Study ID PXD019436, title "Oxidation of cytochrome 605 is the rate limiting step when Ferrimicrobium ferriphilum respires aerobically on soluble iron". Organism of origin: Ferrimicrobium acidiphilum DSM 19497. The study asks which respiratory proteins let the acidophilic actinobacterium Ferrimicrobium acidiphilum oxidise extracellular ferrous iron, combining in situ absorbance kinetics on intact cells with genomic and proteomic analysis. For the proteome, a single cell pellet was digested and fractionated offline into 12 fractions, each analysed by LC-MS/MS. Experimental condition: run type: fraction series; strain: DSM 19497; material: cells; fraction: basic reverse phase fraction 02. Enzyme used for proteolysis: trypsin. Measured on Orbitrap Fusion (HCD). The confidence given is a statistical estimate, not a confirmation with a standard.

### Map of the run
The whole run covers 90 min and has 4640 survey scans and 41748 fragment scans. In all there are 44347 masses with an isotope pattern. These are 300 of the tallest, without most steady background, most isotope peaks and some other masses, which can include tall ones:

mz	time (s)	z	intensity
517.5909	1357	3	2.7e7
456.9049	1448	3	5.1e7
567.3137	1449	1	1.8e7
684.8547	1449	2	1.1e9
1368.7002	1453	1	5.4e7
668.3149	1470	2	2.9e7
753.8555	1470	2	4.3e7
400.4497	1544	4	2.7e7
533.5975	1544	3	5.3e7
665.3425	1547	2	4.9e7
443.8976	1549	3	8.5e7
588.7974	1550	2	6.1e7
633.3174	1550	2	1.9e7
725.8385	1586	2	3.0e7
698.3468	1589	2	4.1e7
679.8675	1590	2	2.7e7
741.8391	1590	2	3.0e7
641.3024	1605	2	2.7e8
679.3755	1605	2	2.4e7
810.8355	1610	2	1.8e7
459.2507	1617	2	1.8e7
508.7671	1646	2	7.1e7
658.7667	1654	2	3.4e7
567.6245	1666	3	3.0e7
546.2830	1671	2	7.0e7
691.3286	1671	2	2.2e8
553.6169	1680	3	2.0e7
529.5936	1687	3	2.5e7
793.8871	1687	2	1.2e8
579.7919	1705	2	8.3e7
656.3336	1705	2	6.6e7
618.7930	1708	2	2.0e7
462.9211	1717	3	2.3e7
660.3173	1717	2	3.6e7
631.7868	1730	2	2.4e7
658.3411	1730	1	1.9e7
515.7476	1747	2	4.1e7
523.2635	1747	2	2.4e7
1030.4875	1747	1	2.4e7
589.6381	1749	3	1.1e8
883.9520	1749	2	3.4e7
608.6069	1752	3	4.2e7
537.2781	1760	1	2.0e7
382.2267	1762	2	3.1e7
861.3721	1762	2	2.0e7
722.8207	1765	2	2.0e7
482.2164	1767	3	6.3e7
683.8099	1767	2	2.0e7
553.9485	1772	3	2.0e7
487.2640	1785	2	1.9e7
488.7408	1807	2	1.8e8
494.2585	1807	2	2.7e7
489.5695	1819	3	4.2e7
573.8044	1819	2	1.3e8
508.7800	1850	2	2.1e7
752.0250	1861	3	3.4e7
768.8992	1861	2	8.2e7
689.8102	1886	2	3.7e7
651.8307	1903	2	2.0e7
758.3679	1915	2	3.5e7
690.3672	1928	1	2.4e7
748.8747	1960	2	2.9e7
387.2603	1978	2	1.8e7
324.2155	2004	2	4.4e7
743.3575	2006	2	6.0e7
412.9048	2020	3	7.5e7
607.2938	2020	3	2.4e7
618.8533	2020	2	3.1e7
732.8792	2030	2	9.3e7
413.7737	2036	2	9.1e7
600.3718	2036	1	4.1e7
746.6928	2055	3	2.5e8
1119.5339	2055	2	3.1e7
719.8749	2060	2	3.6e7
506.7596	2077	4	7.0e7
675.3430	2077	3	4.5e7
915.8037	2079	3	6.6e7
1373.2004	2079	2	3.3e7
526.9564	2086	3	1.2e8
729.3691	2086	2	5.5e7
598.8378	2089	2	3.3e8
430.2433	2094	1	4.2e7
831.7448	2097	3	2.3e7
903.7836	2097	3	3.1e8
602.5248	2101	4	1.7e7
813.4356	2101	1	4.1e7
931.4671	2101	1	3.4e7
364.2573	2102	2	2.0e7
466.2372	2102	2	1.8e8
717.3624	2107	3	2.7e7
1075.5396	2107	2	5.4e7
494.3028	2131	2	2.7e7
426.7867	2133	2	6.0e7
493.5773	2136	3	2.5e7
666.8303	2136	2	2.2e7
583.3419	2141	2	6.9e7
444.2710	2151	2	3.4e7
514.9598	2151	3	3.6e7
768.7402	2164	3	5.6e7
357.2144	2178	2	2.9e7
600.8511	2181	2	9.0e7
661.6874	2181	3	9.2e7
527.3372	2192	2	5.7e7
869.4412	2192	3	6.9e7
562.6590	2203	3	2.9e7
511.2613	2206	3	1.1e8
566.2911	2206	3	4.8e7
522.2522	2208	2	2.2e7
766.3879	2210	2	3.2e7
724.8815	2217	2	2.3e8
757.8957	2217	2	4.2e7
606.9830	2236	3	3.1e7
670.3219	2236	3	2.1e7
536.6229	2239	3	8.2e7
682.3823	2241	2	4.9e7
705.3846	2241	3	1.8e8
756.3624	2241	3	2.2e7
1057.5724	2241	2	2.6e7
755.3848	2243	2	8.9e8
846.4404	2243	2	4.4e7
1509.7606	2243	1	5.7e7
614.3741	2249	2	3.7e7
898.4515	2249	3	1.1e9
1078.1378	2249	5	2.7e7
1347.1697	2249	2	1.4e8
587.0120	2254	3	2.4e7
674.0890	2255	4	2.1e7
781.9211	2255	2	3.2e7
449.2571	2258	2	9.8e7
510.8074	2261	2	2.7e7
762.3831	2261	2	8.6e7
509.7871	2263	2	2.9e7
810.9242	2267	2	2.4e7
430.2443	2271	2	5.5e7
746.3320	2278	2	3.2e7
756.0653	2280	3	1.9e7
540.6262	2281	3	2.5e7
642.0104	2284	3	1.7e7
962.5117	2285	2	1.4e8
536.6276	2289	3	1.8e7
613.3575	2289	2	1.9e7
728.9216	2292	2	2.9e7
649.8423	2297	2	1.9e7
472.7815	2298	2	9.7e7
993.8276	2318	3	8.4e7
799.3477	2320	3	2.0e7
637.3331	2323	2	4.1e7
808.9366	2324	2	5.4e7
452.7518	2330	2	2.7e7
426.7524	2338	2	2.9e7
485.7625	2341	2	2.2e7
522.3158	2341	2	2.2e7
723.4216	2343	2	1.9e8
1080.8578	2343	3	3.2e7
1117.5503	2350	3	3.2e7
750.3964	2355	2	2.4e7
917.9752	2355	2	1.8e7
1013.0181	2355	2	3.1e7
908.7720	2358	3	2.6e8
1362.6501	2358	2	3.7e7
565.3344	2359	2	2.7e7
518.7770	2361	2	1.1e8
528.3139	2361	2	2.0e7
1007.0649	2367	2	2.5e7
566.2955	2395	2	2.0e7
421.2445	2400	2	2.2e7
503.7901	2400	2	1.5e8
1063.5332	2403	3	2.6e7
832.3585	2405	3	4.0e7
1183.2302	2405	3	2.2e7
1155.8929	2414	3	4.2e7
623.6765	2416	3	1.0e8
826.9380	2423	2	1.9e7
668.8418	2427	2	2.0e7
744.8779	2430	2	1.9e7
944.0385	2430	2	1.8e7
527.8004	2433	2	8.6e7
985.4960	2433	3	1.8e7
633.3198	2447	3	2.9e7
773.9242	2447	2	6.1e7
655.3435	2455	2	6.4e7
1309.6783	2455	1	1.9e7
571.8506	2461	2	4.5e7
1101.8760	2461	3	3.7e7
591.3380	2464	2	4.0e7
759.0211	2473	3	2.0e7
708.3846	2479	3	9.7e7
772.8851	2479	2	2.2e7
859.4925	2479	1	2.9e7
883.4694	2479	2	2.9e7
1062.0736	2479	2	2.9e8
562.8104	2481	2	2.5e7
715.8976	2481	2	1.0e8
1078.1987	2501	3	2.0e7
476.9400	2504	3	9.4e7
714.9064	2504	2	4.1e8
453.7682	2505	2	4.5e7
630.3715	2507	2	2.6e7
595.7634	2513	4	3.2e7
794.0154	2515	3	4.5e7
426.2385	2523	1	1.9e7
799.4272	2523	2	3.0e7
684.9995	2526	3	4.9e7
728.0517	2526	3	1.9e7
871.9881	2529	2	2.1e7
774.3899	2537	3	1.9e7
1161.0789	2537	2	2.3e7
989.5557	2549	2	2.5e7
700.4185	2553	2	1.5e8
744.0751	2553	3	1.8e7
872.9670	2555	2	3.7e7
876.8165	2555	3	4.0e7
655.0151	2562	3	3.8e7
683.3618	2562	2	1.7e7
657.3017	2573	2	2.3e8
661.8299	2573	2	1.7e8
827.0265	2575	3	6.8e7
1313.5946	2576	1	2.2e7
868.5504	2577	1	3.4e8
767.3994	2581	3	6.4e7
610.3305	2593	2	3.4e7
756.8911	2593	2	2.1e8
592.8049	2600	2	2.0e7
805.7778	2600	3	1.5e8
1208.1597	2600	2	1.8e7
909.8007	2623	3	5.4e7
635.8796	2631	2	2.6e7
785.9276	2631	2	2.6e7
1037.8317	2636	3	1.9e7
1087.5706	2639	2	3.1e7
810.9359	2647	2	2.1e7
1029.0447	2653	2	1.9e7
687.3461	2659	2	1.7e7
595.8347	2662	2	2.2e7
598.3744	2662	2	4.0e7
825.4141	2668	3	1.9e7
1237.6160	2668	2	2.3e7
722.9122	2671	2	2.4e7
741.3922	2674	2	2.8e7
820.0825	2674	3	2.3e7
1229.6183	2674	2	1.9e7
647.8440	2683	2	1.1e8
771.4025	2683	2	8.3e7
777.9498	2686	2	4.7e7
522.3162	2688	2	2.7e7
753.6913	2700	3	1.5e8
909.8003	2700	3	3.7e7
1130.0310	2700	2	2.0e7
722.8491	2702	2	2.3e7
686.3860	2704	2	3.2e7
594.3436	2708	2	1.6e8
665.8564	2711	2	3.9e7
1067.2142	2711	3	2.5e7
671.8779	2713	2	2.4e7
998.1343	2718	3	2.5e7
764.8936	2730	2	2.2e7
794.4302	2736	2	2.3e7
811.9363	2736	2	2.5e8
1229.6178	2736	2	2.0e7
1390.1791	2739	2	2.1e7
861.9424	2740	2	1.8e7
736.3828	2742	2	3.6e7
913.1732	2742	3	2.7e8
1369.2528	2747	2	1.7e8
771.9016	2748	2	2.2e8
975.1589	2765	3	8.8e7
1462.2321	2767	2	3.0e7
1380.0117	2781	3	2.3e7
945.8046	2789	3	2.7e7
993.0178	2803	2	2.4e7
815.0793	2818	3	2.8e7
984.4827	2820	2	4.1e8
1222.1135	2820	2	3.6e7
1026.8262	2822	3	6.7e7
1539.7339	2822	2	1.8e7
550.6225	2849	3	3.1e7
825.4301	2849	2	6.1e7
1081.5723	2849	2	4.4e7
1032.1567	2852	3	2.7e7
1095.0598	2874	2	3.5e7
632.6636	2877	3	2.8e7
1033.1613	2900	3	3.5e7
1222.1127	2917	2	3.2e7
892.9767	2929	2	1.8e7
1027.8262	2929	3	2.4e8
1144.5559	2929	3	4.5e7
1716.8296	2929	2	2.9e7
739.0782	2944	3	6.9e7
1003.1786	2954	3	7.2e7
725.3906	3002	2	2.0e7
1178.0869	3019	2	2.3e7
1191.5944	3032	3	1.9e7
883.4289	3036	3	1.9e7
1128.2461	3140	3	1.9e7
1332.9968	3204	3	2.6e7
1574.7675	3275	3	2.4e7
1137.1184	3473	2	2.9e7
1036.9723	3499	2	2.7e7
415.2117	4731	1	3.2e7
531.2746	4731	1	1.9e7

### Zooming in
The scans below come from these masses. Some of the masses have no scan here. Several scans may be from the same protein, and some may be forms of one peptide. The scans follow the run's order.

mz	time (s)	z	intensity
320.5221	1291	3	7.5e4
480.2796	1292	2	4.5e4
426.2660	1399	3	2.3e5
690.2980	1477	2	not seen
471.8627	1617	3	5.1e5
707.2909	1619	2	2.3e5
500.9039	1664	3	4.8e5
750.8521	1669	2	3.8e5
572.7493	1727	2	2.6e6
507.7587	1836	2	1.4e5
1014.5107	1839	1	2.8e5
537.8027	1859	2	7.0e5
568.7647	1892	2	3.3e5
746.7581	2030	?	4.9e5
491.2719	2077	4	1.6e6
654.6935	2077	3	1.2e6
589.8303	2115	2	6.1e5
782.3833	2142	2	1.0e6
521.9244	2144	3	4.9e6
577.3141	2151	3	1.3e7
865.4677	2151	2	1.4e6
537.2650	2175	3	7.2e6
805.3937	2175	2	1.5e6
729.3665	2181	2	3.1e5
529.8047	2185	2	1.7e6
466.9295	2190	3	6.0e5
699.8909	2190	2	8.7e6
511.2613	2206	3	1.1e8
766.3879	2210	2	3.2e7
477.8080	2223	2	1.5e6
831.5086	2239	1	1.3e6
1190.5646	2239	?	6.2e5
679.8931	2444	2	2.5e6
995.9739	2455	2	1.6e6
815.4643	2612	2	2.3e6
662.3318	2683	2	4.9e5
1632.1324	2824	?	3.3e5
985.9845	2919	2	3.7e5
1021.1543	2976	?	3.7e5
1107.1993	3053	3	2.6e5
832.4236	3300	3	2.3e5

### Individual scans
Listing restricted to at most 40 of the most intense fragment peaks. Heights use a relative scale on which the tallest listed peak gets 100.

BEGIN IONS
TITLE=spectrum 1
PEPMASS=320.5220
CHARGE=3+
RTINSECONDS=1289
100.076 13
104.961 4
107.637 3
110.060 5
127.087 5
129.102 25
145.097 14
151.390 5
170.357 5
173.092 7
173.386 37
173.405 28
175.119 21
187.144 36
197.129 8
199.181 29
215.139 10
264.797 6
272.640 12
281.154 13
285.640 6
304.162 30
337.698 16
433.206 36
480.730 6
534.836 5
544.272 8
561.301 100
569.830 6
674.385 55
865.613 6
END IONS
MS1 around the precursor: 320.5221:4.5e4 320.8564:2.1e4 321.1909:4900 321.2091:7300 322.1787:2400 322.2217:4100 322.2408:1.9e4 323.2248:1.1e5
Ion assignments:
145.097,a2
173.092,b2
175.119,y1
187.144,internal TL-CO
197.129,internal TL-H2O
215.139,internal TL
272.640,y4-NH3(2+)
281.154,y4(2+)
304.162,y2
337.698,y5(2+)
433.206,y3
544.272,y4-NH3
561.301,y4
674.385,y5
Suggested sequence: ATLIKEER
How sure: 0.99
Protein: Superoxide dismutase [Ni] (sodN, A0A0D8FWJ3)

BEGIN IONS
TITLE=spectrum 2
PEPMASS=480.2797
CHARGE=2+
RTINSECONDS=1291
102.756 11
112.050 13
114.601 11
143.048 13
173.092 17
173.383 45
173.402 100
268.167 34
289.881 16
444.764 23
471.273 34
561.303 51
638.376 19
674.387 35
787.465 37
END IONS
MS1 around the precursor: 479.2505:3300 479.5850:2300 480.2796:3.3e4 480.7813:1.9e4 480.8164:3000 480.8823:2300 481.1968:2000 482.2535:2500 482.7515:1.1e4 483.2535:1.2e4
Same neutral mass as scan 1, in a different charge state and at about the same time. Recurring here: scan 1's b2, y4 and y5.
Ion assignments:
173.092,b2
268.167,b3-H2O
444.764,y7(2+)
471.273,precursor-H2O(2+)
561.303,y4
674.387,y5
787.465,y6
Suggested sequence: ATLIKEER
How sure: 0.99
Protein: Superoxide dismutase [Ni] (sodN, A0A0D8FWJ3)

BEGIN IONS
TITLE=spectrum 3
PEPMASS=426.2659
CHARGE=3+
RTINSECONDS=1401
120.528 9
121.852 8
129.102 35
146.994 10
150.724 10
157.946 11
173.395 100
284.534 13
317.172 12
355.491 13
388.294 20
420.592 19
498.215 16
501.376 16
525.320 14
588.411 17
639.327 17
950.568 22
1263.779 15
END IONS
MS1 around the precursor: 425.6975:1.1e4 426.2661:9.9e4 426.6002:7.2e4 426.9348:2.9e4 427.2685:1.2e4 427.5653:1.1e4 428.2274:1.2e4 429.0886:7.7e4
Ion assignments:
129.102,y1-H2O
388.294,y3
420.592,precursor-NH3(3+)
501.376,y4
525.320,y10(2+)
588.411,y5
950.568,y9
Suggested sequence: KVVSSSTSLLKK
How sure: 0.90
Protein: Inositol-1-monophosphatase (suhB3, A0A0D8FS16)

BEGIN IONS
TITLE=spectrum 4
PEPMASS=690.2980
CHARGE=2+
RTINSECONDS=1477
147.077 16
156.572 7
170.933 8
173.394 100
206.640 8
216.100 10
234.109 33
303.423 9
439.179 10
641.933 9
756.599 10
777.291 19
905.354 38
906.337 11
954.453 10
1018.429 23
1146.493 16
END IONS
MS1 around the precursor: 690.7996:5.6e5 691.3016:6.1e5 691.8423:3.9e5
Ion assignments:
147.077,y1
216.100,y2-H2O
234.109,y2
777.291,b6
905.354,b7
1018.429,b8
1146.493,b9
Suggested sequence: M(+15.99)SFHEEQLQSQ
How sure: 0.90
Competing matches: MSFH(+15.99)EEQLQSQ - 0.05
These differ only in where the modification sits.
Protein: Heme A synthase (ctaA1, A0A0D8FYV8)

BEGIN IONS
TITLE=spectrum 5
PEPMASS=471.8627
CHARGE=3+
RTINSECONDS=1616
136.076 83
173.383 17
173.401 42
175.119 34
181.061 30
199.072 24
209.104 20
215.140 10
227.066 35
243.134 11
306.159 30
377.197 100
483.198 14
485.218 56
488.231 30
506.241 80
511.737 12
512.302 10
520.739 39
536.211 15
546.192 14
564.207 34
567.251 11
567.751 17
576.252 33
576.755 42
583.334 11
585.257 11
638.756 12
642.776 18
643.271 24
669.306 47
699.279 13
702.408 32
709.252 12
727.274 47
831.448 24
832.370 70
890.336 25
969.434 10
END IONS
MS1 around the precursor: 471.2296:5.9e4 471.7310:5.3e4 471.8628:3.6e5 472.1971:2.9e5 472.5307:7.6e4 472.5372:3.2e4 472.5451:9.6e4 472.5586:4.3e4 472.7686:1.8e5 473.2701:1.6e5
Ion assignments:
136.076,imm. Y
175.119,y1
209.104,internal AH
227.066,b2-H2O
306.159,y2
377.197,y3
485.218,y7(2+)
488.231,y4-H2O
506.241,y4
511.737,y8-H2O(2+)
520.739,y8(2+)
564.207,b5-H2O
576.252,y9-H2O(2+)
576.755,y9-H2O(2+) iso1
585.257,y9(2+)
642.776,y10(2+)
669.306,y5
727.274,b6-H2O
832.370,y6
890.336,b7-H2O
969.434,y7
Suggested sequence: EDEAHYYEAMR
How sure: 0.99
Protein: RNA polymerase-associated protein RapA (rapA, A0A0D8FVN3)

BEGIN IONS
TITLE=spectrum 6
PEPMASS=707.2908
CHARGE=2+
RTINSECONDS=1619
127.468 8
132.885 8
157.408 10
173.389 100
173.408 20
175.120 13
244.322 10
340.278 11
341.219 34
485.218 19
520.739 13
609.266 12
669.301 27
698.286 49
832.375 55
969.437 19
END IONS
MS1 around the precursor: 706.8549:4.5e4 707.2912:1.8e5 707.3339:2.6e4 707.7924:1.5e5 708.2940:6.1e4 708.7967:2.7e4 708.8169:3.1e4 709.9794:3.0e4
The same neutral mass as scan 5, at another charge and at about the same time. Recurring here: scan 5's y1, y5, y6, y7, y7(2+) and y8(2+).
Ion assignments:
175.120,y1
485.218,y7(2+)
520.739,y8(2+)
669.301,y5
698.286,precursor-H2O(2+)
832.375,y6
969.437,y7
Suggested sequence: EDEAHYYEAMR
How sure: 0.99
Protein: RNA polymerase-associated protein RapA (rapA, A0A0D8FVN3)

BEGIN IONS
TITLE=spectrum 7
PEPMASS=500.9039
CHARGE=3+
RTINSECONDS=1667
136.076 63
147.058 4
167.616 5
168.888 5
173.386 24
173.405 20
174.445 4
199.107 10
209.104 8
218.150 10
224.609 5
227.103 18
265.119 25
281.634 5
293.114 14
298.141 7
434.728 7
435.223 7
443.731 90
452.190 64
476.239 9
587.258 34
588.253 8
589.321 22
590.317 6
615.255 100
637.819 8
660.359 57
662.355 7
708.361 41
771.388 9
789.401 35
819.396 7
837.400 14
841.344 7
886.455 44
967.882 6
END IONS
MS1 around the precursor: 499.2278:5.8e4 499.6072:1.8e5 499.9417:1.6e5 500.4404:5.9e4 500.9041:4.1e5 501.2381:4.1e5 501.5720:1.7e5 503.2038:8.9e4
Ion assignments:
136.076,imm. Y
199.107,internal PE-CO
209.104,b2
218.150,y2
227.103,internal PE
298.141,internal PEA
434.728,y8-H2O(2+)
443.731,y8(2+)
452.190,b5
476.239,y4
587.258,a6
589.321,y5
615.255,b6
660.359,y6
771.388,y7-H2O
789.401,y7
841.344,b8
886.455,y8
Suggested sequence: HADAGYPEALEEAK
How sure: 0.99
Protein: Urocanate hydratase (hutU, A0A0D8FVF6)

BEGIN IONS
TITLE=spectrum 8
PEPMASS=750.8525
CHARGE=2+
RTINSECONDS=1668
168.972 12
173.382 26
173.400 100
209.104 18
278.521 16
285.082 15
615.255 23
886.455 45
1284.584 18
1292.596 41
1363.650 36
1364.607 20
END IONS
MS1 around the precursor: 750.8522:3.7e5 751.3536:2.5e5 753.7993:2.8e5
The same neutral mass as scan 7, at another charge and at about the same time. Shared peaks include that scan's b2, b6 and y8.
Ion assignments:
209.104,b2
615.255,b6
886.455,y8
1292.596,y12
1363.650,y13
Suggested sequence: HADAGYPEALEEAK
How sure: 0.60
Protein: Urocanate hydratase (hutU, A0A0D8FVF6), if the peptide is right

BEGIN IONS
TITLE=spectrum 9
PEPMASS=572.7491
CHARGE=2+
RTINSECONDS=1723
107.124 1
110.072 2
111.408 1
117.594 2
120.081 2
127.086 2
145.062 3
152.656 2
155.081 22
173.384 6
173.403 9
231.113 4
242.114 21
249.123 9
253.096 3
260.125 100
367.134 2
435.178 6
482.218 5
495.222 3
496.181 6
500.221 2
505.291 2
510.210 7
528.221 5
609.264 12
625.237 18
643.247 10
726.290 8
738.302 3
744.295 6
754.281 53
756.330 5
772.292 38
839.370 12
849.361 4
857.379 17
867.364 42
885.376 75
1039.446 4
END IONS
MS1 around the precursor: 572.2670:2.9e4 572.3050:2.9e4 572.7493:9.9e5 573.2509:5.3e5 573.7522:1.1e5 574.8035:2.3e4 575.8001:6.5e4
Ion assignments:
110.072,imm. H
120.081,imm. F
127.086,internal PG-CO
145.062,y2-H2O
155.081,internal PG
242.114,y3-H2O
249.123,a2
253.096,internal HD
260.125,y3
495.222,internal HDEL
510.210,b5-H2O
528.221,b5
625.237,b6-H2O
643.247,b6
744.295,a7
754.281,b7-H2O
772.292,b7
857.379,a8
867.364,b8-H2O
885.376,b8
1039.446,b10
Suggested sequence: EFGGHDELPGS
How sure: 0.99
Protein: 6-phosphogluconate dehydrogenase, NADP(+)-dependent, decarboxylating (gndA, A0A0D8FRN7)

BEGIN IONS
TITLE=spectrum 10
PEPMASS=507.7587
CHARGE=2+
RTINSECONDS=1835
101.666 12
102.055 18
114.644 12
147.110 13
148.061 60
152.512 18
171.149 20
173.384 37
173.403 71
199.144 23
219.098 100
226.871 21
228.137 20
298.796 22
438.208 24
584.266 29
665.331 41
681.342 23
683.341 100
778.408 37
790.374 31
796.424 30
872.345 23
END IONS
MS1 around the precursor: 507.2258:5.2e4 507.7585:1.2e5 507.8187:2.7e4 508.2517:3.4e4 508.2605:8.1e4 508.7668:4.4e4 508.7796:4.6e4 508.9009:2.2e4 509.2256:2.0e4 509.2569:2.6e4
Ion assignments:
102.055,imm. E
148.061,y1
171.149,internal VV-CO
199.144,internal VV
219.098,y2
584.266,b6
665.331,b7-H2O
683.341,b7
778.408,b8-H2O
796.424,b8
Suggested sequence: QPDGSVVLAE
How sure: 0.90
Protein: Serine--tRNA ligase (serS, A0A0D8FR43)

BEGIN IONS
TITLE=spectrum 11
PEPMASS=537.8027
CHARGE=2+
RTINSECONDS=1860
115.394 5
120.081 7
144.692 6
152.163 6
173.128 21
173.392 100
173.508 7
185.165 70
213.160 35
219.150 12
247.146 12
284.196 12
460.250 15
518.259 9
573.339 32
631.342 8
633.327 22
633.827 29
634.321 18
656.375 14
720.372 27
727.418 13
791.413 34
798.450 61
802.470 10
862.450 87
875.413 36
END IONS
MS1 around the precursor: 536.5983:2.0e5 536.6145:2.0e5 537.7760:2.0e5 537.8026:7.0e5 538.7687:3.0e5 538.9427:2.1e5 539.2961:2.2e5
Ion assignments:
185.165,a2
213.160,b2
284.196,b3
460.250,y4
573.339,y5
656.375,y6-CH4SO
720.372,y6
791.413,y7
798.450,y8-CH4SO
862.450,y8
Suggested sequence: VIAAM(+15.99)LEVGR
How sure: 0.99
Protein: Serine--tRNA ligase (serS, A0A0D8FR43)

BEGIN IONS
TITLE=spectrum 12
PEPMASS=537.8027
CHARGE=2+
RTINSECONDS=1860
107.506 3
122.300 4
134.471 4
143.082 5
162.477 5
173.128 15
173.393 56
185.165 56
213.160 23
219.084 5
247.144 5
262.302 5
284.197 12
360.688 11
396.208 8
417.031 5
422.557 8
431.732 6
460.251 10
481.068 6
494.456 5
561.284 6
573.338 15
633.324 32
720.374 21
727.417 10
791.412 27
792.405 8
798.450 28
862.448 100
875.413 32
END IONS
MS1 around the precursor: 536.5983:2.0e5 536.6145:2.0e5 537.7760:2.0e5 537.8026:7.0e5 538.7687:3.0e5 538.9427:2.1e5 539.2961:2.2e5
Same precursor as scan 11 and at about the same time. Recurring here: scan 11's b2, b3, y4, y5, y6, y7 and y8.
Ion assignments:
143.082,internal AA
185.165,a2
213.160,b2
284.197,b3
360.688,y6(2+)
396.208,y7(2+)
431.732,y8(2+)
460.251,y4
573.338,y5
720.374,y6
791.412,y7
798.450,y8-CH4SO
862.448,y8
Suggested sequence: VIAAM(+15.99)LEVGR
How sure: 0.99
Protein: Serine--tRNA ligase (serS, A0A0D8FR43)

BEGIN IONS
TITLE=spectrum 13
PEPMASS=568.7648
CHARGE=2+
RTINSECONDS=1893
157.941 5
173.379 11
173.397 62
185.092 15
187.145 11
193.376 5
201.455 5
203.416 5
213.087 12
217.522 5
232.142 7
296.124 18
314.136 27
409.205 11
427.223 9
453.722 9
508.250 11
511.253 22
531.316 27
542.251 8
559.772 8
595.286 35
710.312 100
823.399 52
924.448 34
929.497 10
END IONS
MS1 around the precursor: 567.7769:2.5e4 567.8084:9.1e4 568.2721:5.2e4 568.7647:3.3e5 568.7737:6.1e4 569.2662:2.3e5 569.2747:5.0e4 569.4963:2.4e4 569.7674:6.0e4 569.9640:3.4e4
Ion assignments:
185.092,a2
213.087,b2
232.142,y2
296.124,b3-H2O
314.136,b3
409.205,b4-H2O
427.223,b4
453.722,y8-H2O(2+)
508.250,y4
511.253,y9(2+)
542.251,b5
595.286,y5
710.312,y6
823.399,y7
924.448,y8
Suggested sequence: DPTLDSFQ(+0.98)GR
How sure: 0.95
Protein: 6-phosphogluconate dehydrogenase, NADP(+)-dependent, decarboxylating (gndA, A0A0D8FRN7)

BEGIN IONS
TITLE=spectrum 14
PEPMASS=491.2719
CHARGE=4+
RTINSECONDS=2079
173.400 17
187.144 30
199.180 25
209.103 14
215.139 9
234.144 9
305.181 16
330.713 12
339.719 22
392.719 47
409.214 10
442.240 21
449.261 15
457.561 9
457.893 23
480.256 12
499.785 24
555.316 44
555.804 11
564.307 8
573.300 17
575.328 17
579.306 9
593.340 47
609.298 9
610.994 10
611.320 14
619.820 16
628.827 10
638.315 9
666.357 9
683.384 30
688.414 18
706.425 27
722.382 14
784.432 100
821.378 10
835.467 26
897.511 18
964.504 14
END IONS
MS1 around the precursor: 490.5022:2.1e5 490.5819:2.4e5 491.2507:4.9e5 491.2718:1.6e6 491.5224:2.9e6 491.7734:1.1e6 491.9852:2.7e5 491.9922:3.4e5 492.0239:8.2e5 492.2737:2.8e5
Ion assignments:
187.144,internal TI-CO
199.180,a2
209.103,internal AH
215.139,internal TI
234.144,y2
305.181,y3
392.719,y7(2+)
442.240,y4
449.261,y8(2+)
480.256,internal TQLH
499.785,y9(2+)
564.307,y10(2+)
575.328,b6-H2O
579.306,y16(3+)
593.340,b6
619.820,y11-H2O(2+)
628.827,y11(2+)
666.357,y6-NH3
683.384,y6
688.414,b7-H2O
706.425,b7
784.432,y7
835.467,b8
897.511,y8
964.504,b9
Suggested sequence: LIAHGTIEETITQLHASK
How sure: 0.99
Protein: RNA polymerase-associated protein RapA (rapA, A0A0D8FVN3)

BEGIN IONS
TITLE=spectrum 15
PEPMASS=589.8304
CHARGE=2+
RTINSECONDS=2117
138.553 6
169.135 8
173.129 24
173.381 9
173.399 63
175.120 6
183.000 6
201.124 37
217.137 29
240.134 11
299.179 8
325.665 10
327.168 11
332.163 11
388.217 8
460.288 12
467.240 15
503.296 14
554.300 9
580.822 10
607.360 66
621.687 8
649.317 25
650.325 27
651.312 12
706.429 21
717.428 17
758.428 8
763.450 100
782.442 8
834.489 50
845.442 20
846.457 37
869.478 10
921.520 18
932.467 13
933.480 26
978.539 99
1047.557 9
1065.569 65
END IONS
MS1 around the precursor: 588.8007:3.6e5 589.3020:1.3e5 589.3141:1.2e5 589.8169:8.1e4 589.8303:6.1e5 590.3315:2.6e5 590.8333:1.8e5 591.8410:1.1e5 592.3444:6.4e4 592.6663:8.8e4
Ion assignments:
173.129,a2
175.120,y1
201.124,b2
240.134,b3-H2O
327.168,b4-H2O
460.288,y4
554.300,b7-H2O
580.822,precursor-H2O(2+)
607.360,y5
706.429,y6
763.450,y7
834.489,y8
921.520,y9
978.539,y10
1047.557,y11-H2O
1065.569,y11
Suggested sequence: LSGSAGVFTAIR
How sure: 0.99
Protein: Inositol-1-monophosphatase (suhB3, A0A0D8FS16)

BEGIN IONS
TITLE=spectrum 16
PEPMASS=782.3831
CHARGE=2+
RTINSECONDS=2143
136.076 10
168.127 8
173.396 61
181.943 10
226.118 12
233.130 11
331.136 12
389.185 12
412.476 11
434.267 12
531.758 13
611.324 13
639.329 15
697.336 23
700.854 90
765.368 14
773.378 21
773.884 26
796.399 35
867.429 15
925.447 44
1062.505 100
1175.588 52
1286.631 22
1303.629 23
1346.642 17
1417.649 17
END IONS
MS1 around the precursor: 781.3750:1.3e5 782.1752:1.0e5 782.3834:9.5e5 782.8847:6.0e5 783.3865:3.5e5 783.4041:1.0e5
Ion assignments:
136.076,imm. Y
226.118,internal PQ
233.130,a2
389.185,b3
531.758,y8(2+)
639.329,b5
697.336,y5
700.854,y11(2+)
773.378,precursor-H2O(2+)
773.884,precursor-NH3(2+)
796.399,y6
867.429,b7
925.447,y7
1062.505,y8
1175.588,y9
1286.631,y10-NH3
1303.629,y10
1346.642,b10
1417.649,b11
Suggested sequence: YPQLHEVFW(+31.99)NAK
How sure: 0.85
Protein: Superoxide dismutase [Ni] (sodN, A0A0D8FWJ3)

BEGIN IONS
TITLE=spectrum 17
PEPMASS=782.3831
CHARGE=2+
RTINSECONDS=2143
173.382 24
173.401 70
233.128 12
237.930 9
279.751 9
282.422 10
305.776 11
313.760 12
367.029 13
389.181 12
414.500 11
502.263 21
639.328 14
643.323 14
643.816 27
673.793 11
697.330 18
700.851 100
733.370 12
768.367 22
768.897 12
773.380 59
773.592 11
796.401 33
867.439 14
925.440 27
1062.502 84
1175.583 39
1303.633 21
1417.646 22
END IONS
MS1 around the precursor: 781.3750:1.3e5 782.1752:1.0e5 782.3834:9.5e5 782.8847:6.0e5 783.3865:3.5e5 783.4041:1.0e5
Same precursor as scan 16 and at about the same time. Shared peaks include scan 16's b11, y5, y6, y7, y8, y9, y10 and y11(2+).
Ion assignments:
233.128,a2
389.181,b3
502.263,b4
639.328,b5
643.323,y10-H2O(2+)
643.816,y10-NH3(2+)
697.330,y5
700.851,y11(2+)
768.367,b6
773.380,precursor-H2O(2+)
796.401,y6
867.439,b7
925.440,y7
1062.502,y8
1175.583,y9
1303.633,y10
1417.646,b11
Suggested sequence: YPQLHEVFW(+31.99)NAK
How sure: 0.85
Protein: Superoxide dismutase [Ni] (sodN, A0A0D8FWJ3)

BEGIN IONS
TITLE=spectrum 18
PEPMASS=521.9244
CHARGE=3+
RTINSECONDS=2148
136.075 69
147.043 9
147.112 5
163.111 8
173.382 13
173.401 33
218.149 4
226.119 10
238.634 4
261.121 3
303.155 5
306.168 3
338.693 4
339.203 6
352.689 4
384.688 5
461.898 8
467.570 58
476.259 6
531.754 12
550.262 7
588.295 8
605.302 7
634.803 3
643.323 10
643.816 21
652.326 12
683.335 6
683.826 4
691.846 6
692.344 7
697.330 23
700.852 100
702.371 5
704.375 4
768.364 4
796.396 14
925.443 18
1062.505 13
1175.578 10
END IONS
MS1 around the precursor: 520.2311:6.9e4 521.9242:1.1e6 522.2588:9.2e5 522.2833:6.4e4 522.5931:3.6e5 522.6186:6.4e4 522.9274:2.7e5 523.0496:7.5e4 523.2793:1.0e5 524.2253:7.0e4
The same neutral mass as scan 16, at another charge and at about the same time. The peaks in common include that scan's y5, y6, y7, y8, y8(2+), y9 and y11(2+).
Ion assignments:
136.075,imm. Y
147.112,y1
218.149,y2
226.119,internal PQ
261.121,b2
339.203,internal PQL
384.688,b6(2+)
467.570,y11(3+)
476.259,internal PQLH
531.754,y8(2+)
550.262,y4
588.295,y9(2+)
605.302,internal PQLHE
643.323,y10-H2O(2+)
643.816,y10-NH3(2+)
652.326,y10(2+)
691.846,y11-H2O(2+)
692.344,y11-NH3(2+)
697.330,y5
700.852,y11(2+)
704.375,internal PQLHEV
768.364,b6
796.396,y6
925.443,y7
1062.505,y8
1175.578,y9
Suggested sequence: YPQLHEVFW(+31.99)NAK
How sure: 0.85
Protein: Superoxide dismutase [Ni] (sodN, A0A0D8FWJ3)

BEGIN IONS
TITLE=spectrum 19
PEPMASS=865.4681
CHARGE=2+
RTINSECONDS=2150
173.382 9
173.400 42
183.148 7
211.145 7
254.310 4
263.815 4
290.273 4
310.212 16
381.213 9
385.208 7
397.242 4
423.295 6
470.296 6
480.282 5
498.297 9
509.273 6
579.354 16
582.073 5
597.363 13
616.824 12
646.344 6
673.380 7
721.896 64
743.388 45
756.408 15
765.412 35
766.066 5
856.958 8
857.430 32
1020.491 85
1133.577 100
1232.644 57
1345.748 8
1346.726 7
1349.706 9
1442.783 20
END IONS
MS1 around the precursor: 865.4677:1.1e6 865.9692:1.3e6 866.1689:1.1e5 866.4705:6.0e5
Ion assignments:
183.148,internal PI-CO
211.145,internal PI
310.212,internal PIV
381.213,y3
385.208,b4
423.295,internal PIVI
470.296,a5
480.282,b5-H2O
498.297,b5
509.273,y4
579.354,b6-H2O
597.363,b6
616.824,y10(2+)
721.896,y12(2+)
743.388,y6
756.408,y13-H2O(2+)
765.412,y13(2+)
856.958,precursor-NH3(2+)
857.430,y7
1020.491,y8
1133.577,y9
1232.644,y10
1442.783,y12
Suggested sequence: LSSPIVIYNPHQFSK
How sure: 0.99
Protein: Lycopene cyclase domain-containing protein (FEAC_05490, A0A0D8FX56)

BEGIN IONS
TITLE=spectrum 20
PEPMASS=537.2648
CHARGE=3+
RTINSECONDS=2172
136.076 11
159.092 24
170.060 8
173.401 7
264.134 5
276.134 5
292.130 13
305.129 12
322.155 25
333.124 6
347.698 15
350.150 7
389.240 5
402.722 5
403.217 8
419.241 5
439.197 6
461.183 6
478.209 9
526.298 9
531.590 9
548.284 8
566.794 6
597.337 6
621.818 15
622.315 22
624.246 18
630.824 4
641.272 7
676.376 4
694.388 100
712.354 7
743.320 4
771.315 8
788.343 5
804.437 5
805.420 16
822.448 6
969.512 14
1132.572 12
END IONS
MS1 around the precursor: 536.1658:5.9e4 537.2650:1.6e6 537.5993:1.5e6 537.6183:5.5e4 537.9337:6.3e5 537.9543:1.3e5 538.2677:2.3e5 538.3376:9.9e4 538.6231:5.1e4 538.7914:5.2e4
Ion assignments:
136.076,imm. Y
159.092,imm. W
264.134,internal YQ-CO
276.134,internal FQ
292.130,internal YQ
322.155,a2
347.698,y6(2+)
350.150,b2
389.240,y3
402.722,y7-H2O(2+)
403.217,y7-NH3(2+)
419.241,internal PAHL
439.197,internal QYF
461.183,b3-NH3
478.209,b3
526.298,y4
531.590,precursor-NH3(3+)
548.284,internal PAHLE
566.794,y9(2+)
597.337,y5
621.818,y10-H2O(2+)
622.315,y10-NH3(2+)
624.246,b4-NH3
630.824,y10(2+)
641.272,b4
676.376,y6-H2O
694.388,y6
712.354,y11(2+)
771.315,b5-NH3
788.343,b5
804.437,y7-H2O
805.420,y7-NH3
822.448,y7
969.512,y8
1132.572,y9
Suggested sequence: WYQYFQPAHLEK
How sure: 0.99
Protein: Superoxide dismutase [Ni] (sodN, A0A0D8FWJ3)

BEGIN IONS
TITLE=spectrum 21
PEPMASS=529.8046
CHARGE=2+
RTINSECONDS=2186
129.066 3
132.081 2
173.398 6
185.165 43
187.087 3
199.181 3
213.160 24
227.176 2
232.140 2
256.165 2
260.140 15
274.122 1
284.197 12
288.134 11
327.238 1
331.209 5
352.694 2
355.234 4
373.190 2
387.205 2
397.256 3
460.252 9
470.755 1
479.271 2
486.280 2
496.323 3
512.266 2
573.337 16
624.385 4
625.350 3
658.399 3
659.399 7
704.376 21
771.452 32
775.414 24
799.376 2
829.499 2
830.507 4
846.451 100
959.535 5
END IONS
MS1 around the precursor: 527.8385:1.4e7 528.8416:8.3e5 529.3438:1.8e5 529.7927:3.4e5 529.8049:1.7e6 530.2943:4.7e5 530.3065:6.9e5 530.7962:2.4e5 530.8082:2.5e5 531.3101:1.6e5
Relative to scan 11, this peptide measures about 16.00 Da lighter. Recurring here: scan 11's b2, b3, y4 and y5. Shifted by that mass: that scan's y6 to 704.376, y7 to 775.414, y8 to 846.451.
Ion assignments:
185.165,a2
213.160,b2
232.140,y2
256.165,internal IAA
274.122,internal AAM
284.197,b3
327.238,a4
331.209,y3
352.694,y6(2+)
355.234,b4
387.205,internal IAAM
460.252,y4
573.337,y5
704.376,y6
775.414,y7
846.451,y8
959.535,y9
Suggested sequence: VIAAMLEVGR
How sure: 0.99
Protein: Serine--tRNA ligase (serS, A0A0D8FR43)

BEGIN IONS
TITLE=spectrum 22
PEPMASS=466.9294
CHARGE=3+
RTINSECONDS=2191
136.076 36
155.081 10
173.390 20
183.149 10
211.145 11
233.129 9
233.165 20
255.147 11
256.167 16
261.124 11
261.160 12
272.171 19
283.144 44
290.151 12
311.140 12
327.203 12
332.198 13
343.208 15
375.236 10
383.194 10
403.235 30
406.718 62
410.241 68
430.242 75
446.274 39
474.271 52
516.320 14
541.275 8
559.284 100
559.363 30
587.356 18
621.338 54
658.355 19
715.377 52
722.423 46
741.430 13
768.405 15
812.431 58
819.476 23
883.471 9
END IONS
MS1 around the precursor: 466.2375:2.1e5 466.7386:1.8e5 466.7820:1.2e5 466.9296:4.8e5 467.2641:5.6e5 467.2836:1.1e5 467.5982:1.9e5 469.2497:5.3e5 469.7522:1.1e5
Ion assignments:
155.081,internal PG
233.165,a2
255.147,y2-NH3
256.167,internal AAL
261.160,b2
272.171,y2
290.151,internal FAA
327.203,internal AALA
332.198,b3
343.208,y3
383.194,internal PGVE
403.235,b4
406.718,y8(2+)
430.242,y4
516.320,b5
541.275,y5-H2O
559.284,y5
559.363,a6
587.356,b6
658.355,y6
715.377,y7
741.430,b8
812.431,y8
883.471,y9
Suggested sequence: IFAALAPGVESAPR
How sure: 0.99
Protein: 6-phosphogluconate dehydrogenase, NADP(+)-dependent, decarboxylating (gndA, A0A0D8FRN7)
Apparently also in the isolation window: LPYLALSR (2+), giving b2 211.145, y3 375.236, y4 446.274, y6 722.423, y7 819.476

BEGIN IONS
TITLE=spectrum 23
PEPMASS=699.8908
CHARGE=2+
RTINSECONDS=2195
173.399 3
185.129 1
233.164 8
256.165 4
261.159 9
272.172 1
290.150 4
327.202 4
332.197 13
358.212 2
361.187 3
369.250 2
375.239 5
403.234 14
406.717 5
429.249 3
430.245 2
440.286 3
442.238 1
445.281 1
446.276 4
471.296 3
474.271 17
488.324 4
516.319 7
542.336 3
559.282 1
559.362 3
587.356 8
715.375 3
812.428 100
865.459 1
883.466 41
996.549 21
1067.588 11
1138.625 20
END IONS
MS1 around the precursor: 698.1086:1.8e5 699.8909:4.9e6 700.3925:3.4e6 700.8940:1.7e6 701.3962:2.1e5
Same neutral mass as scan 22, in a different charge state and at about the same time. Recurring here: scan 22's b6, y2, y4, y5, y7, y8, y8(2+) and y9.
Ion assignments:
185.129,internal AL
233.164,a2
256.165,internal AAL
261.159,b2
272.172,y2
290.150,internal FAA
327.202,internal AALA
332.197,b3
375.239,a4
403.234,b4
406.717,y8(2+)
430.245,y4
442.238,y9(2+)
488.324,a5
516.319,b5
559.282,y5
559.362,a6
587.356,b6
715.375,y7
812.428,y8
865.459,y9-H2O
883.466,y9
996.549,y10
1067.588,y11
1138.625,y12
Suggested sequence: IFAALAPGVESAPR
How sure: 0.99
Protein: 6-phosphogluconate dehydrogenase, NADP(+)-dependent, decarboxylating (gndA, A0A0D8FRN7)

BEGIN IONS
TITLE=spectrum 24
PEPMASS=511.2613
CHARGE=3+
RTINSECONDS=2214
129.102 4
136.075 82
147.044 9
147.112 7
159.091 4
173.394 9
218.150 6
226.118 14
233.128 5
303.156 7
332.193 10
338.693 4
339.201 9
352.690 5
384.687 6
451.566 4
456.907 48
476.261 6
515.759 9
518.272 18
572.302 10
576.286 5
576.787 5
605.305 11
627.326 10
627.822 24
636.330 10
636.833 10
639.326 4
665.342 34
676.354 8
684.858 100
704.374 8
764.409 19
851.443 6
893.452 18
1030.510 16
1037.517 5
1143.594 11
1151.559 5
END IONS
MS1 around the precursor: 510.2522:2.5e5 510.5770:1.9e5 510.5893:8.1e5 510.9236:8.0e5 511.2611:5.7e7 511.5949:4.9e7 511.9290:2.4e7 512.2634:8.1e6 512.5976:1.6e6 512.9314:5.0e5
Relative to scan 18, this peptide measures about 31.99 Da lighter. Shared peaks include that scan's b6(2+), y1 and y2. Moved by the same mass: that scan's y4 to 518.272, y5 to 665.342, y6 to 764.409, y7 to 893.452, y8 to 1030.510.
Ion assignments:
129.102,y1-H2O
136.075,imm. Y
147.112,y1
159.091,imm. W
218.150,y2
226.118,internal PQ
233.128,a2
332.193,y3
339.201,internal PQL
384.687,b6(2+)
456.907,y11(3+)
476.261,internal PQLH
515.759,y8(2+)
518.272,y4
572.302,y9(2+)
605.305,internal PQLHE
627.326,y10-H2O(2+)
627.822,y10-NH3(2+)
636.330,y10(2+)
636.833,y10(2+) iso1
639.326,b5
665.342,y5
684.858,y11(2+)
704.374,internal PQLHEV
764.409,y6
893.452,y7
1030.510,y8
1143.594,y9
Suggested sequence: YPQLHEVFWNAK
How sure: 0.99
Protein: Superoxide dismutase [Ni] (sodN, A0A0D8FWJ3)

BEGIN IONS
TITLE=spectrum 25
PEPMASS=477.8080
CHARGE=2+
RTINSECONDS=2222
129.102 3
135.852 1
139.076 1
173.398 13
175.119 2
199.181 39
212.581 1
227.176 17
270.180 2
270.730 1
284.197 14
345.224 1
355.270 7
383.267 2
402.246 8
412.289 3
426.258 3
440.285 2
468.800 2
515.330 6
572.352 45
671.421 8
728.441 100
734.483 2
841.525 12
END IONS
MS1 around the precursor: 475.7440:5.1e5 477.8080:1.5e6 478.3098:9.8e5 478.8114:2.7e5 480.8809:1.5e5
Ion assignments:
175.119,y1
199.181,a2
227.176,b2
270.180,internal LGV
284.197,b3
345.224,y3
355.270,a4
383.267,b4
402.246,y4
412.289,a5
440.285,b5
468.800,precursor-H2O(2+)
515.330,y5
572.352,y6
671.421,y7
728.441,y8
841.525,y9
Suggested sequence: LLGVGLGAVR
How sure: 0.99
Protein: Holo-[acyl-carrier-protein] synthase (acpS, A0A0D8FYR7)

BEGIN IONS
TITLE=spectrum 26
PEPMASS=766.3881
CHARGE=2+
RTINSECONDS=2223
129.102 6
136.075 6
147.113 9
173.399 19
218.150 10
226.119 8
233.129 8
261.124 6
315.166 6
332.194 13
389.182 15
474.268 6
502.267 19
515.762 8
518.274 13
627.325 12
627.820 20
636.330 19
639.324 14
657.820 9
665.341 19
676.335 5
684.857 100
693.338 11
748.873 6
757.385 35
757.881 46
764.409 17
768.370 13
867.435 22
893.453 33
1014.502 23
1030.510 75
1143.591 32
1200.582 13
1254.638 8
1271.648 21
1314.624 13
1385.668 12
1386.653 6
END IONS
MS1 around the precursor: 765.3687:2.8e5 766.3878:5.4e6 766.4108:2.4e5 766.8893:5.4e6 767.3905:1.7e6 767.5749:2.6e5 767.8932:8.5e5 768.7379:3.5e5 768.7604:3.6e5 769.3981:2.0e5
Same neutral mass as scan 24, in a different charge state and at about the same time. Recurring here: scan 24's y5, y6, y7, y8, y8(2+), y9, y10(2+) and y11(2+).
Ion assignments:
129.102,y1-H2O
136.075,imm. Y
147.113,y1
218.150,y2
226.119,internal PQ
233.129,a2
261.124,b2
315.166,y3-NH3
332.194,y3
389.182,b3
474.268,a4
502.267,b4
515.762,y8(2+)
518.274,y4
627.325,y10-H2O(2+)
627.820,y10-NH3(2+)
636.330,y10(2+)
639.324,b5
657.820,b10(2+)
665.341,y5
684.857,y11(2+)
693.338,b11(2+)
757.385,precursor-H2O(2+)
757.881,precursor-NH3(2+)
764.409,y6
768.370,b6
867.435,b7
893.453,y7
1014.502,b8
1030.510,y8
1143.591,y9
1200.582,b9
1254.638,y10-NH3
1271.648,y10
1314.624,b10
1385.668,b11
Suggested sequence: YPQLHEVFWNAK
How sure: 0.99
Protein: Superoxide dismutase [Ni] (sodN, A0A0D8FWJ3)

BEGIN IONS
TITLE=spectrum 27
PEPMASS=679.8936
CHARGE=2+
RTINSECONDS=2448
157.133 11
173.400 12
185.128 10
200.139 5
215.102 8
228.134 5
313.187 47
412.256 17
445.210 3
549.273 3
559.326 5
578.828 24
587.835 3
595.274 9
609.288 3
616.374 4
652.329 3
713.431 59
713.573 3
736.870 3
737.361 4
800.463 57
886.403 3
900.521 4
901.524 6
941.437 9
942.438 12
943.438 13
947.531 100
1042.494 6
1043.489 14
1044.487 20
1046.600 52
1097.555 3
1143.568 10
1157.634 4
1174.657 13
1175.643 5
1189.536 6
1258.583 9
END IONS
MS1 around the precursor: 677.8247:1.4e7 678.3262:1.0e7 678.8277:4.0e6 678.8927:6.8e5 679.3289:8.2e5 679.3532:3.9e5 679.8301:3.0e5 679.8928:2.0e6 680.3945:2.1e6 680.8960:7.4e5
Ion assignments:
157.133,a2
185.128,b2
200.139,internal QV-CO
228.134,internal QV
313.187,b3
412.256,b4
559.326,b5
578.828,y11-H2O(2+)
587.835,y11(2+)
616.374,y6
713.431,y7
800.463,y8
947.531,y9
1046.600,y10
1157.634,y11-NH3
1174.657,y11
Suggested sequence: AIQVFSPGLSALR
How sure: 0.99
Protein: RNA polymerase-associated protein RapA (rapA, A0A0D8FVN3)

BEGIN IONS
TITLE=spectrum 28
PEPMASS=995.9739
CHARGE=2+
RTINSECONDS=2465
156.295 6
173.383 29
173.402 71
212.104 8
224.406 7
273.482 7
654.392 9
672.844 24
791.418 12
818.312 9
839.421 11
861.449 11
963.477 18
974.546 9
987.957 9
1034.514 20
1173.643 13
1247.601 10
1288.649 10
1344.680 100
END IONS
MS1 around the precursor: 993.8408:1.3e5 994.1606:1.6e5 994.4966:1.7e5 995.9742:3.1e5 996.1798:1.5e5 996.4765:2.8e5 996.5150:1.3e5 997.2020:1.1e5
Ion assignments: -
Suggested sequence: no reliable match

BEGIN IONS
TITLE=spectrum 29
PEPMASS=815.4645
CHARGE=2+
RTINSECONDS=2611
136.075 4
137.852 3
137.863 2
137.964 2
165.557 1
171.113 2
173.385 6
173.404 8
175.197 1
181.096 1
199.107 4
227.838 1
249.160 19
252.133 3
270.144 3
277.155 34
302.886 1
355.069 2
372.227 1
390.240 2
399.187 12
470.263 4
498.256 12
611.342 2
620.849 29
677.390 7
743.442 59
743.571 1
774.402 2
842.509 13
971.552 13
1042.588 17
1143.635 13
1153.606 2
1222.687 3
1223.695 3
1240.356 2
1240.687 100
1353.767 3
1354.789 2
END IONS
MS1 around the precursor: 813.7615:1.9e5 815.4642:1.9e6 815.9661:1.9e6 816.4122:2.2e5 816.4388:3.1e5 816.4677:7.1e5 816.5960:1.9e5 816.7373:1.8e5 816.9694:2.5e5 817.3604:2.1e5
Ion assignments:
136.075,imm. Y
171.113,internal LG
181.096,internal PT-H2O
199.107,internal PT
249.160,a2
252.133,internal PTA-H2O
270.144,internal PTA
277.155,b2
372.227,y7(2+)
390.240,b3
399.187,internal PTAE
498.256,internal PTAEV
620.849,y12(2+)
677.390,y13(2+)
743.442,y7
842.509,y8
971.552,y9
1042.588,y10
1143.635,y11
1222.687,y12-H2O
1223.695,y12-H2O iso1
1240.687,y12
1353.767,y13
Suggested sequence: YLIPTAEVPLTSLGR
How sure: 0.99
Protein: Serine--tRNA ligase (serS, A0A0D8FR43)

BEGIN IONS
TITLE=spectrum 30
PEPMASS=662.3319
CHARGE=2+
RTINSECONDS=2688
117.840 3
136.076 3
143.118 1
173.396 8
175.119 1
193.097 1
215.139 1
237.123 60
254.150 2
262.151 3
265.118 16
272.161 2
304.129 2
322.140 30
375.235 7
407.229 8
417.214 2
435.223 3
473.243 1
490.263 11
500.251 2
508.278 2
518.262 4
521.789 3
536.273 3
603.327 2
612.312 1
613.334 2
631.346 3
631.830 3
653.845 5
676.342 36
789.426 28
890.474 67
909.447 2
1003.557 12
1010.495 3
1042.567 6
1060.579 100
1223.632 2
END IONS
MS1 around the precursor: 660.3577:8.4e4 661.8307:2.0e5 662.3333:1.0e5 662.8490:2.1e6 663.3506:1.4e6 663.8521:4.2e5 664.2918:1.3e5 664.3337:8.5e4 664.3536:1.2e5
Ion assignments: -
Suggested sequence: unknown

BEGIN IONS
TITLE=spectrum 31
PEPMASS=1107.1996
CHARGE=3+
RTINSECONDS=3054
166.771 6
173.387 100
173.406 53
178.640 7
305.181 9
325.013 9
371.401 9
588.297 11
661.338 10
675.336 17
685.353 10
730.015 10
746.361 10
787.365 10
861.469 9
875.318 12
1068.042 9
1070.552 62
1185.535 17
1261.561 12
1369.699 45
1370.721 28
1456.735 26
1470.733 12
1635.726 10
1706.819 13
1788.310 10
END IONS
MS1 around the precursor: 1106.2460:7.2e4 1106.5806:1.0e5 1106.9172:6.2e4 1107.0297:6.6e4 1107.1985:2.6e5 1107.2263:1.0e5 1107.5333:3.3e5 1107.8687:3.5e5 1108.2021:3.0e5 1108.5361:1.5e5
Ion assignments:
305.181,y3
588.297,y6
675.336,y7
685.353,y15(2+)
746.361,y8
787.365,b7
1068.042,y22(2+)
1070.552,y12
1185.535,b10
1369.699,y15
1456.735,y16
1706.819,y18
Suggested sequence: AMELDINPDWPIFASYSPTTPGGLASPAN(+0.98)GTK
How sure: 0.85
Protein: Phosphodiester glycosidase domain-containing protein (FEAC_25210, A0A0D8FS32)

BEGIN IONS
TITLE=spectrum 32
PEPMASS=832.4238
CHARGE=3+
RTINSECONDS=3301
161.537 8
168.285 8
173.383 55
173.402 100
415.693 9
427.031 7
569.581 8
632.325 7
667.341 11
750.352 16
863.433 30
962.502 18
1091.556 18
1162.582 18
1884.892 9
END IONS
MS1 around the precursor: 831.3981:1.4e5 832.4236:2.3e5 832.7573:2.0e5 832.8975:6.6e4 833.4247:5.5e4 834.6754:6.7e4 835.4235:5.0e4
Ion assignments:
667.341,b14(2+)
750.352,y6
863.433,y7
962.502,y8
1091.556,y9
1162.582,y10
Suggested sequence: QSGHPTSIGLLGNAAEVIEEMVSR
How sure: 0.60
Protein: Urocanate hydratase (hutU, A0A0D8FVF6), if the peptide is right

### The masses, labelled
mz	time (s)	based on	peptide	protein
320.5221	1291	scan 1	ATLIKEER	sodN
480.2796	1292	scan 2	ATLIKEER	sodN
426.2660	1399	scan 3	KVVSSSTSLLKK	suhB3
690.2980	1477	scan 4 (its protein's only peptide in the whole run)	M(+15.99)SFHEEQLQSQ (site uncertain)	ctaA1 (rests on one peptide)
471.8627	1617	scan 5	EDEAHYYEAMR	rapA
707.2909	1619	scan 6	EDEAHYYEAMR	rapA
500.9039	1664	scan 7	HADAGYPEALEEAK	hutU
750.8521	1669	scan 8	HADAGYPEALEEAK (uncertain)	hutU, if the peptide is right
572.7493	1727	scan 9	EFGGHDELPGS	gndA
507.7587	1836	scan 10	QPDGSVVLAE	serS
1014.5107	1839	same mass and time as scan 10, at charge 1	QPDGSVVLAE	serS
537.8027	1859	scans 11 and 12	VIAAM(+15.99)LEVGR	serS
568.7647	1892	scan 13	DPTLDSFQ(+0.98)GR	gndA
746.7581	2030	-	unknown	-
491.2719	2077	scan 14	LIAHGTIEETITQLHASK	rapA
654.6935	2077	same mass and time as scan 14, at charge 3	LIAHGTIEETITQLHASK	rapA
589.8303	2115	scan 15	LSGSAGVFTAIR	suhB3
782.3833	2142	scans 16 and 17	YPQLHEVFW(+31.99)NAK	sodN
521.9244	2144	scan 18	YPQLHEVFW(+31.99)NAK	sodN
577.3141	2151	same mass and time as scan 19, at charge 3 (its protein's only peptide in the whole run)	LSSPIVIYNPHQFSK	Lycopene cyclase domain-containing protein (A0A0D8FX56) (rests on one peptide)
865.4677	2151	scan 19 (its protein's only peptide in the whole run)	LSSPIVIYNPHQFSK	Lycopene cyclase domain-containing protein (A0A0D8FX56) (rests on one peptide)
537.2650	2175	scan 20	WYQYFQPAHLEK	sodN
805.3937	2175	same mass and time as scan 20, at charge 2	WYQYFQPAHLEK	sodN
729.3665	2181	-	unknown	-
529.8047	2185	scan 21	VIAAMLEVGR	serS
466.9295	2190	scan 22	IFAALAPGVESAPR	gndA
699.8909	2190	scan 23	IFAALAPGVESAPR	gndA
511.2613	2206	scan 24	YPQLHEVFWNAK	sodN
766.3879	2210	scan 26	YPQLHEVFWNAK	sodN
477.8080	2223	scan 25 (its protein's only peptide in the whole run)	LLGVGLGAVR	acpS (rests on one peptide)
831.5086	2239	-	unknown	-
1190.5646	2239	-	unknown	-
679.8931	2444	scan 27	AIQVFSPGLSALR	rapA
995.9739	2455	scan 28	unknown	-
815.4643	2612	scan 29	YLIPTAEVPLTSLGR	serS
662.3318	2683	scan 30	unknown	-
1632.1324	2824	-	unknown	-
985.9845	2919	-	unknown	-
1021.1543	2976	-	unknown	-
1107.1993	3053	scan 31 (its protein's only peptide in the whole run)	AMELDINPDWPIFASYSPTTPGGLASPAN(+0.98)GTK	Phosphodiester glycosidase domain-containing protein (A0A0D8FS32) (rests on one peptide)
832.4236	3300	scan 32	QSGHPTSIGLLGNAAEVIEEMVSR (uncertain)	hutU, if the peptide is right

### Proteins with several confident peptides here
- Scans 1, 2, 16, 17, 18, 20, 24 and 26: 3 peptides of Superoxide dismutase [Ni] (sodN, A0A0D8FWJ3). These scans cover residues 127-134 and 146-169 of its 203 residues.
- Scans 3 and 15: 2 peptides of Inositol-1-monophosphatase (suhB3, A0A0D8FS16). These scans cover residues 113-124 and 134-145 of its 252 residues.
- Scans 5, 6, 14 and 27: 3 peptides of RNA polymerase-associated protein RapA (rapA, A0A0D8FVN3). These scans cover residues 740-752, 1106-1116 and 1286-1303 of its 1333 residues.
- Scans 9, 13, 22 and 23: 3 peptides of 6-phosphogluconate dehydrogenase, NADP(+)-dependent, decarboxylating (gndA, A0A0D8FRN7). These scans cover residues 147-160, 267-276 and 327-337 of its 337 residues.
- Scans 10, 11, 12, 21 and 29: 3 peptides of Serine--tRNA ligase (serS, A0A0D8FR43). These scans cover residues 239-253 and 403-422 of its 447 residues.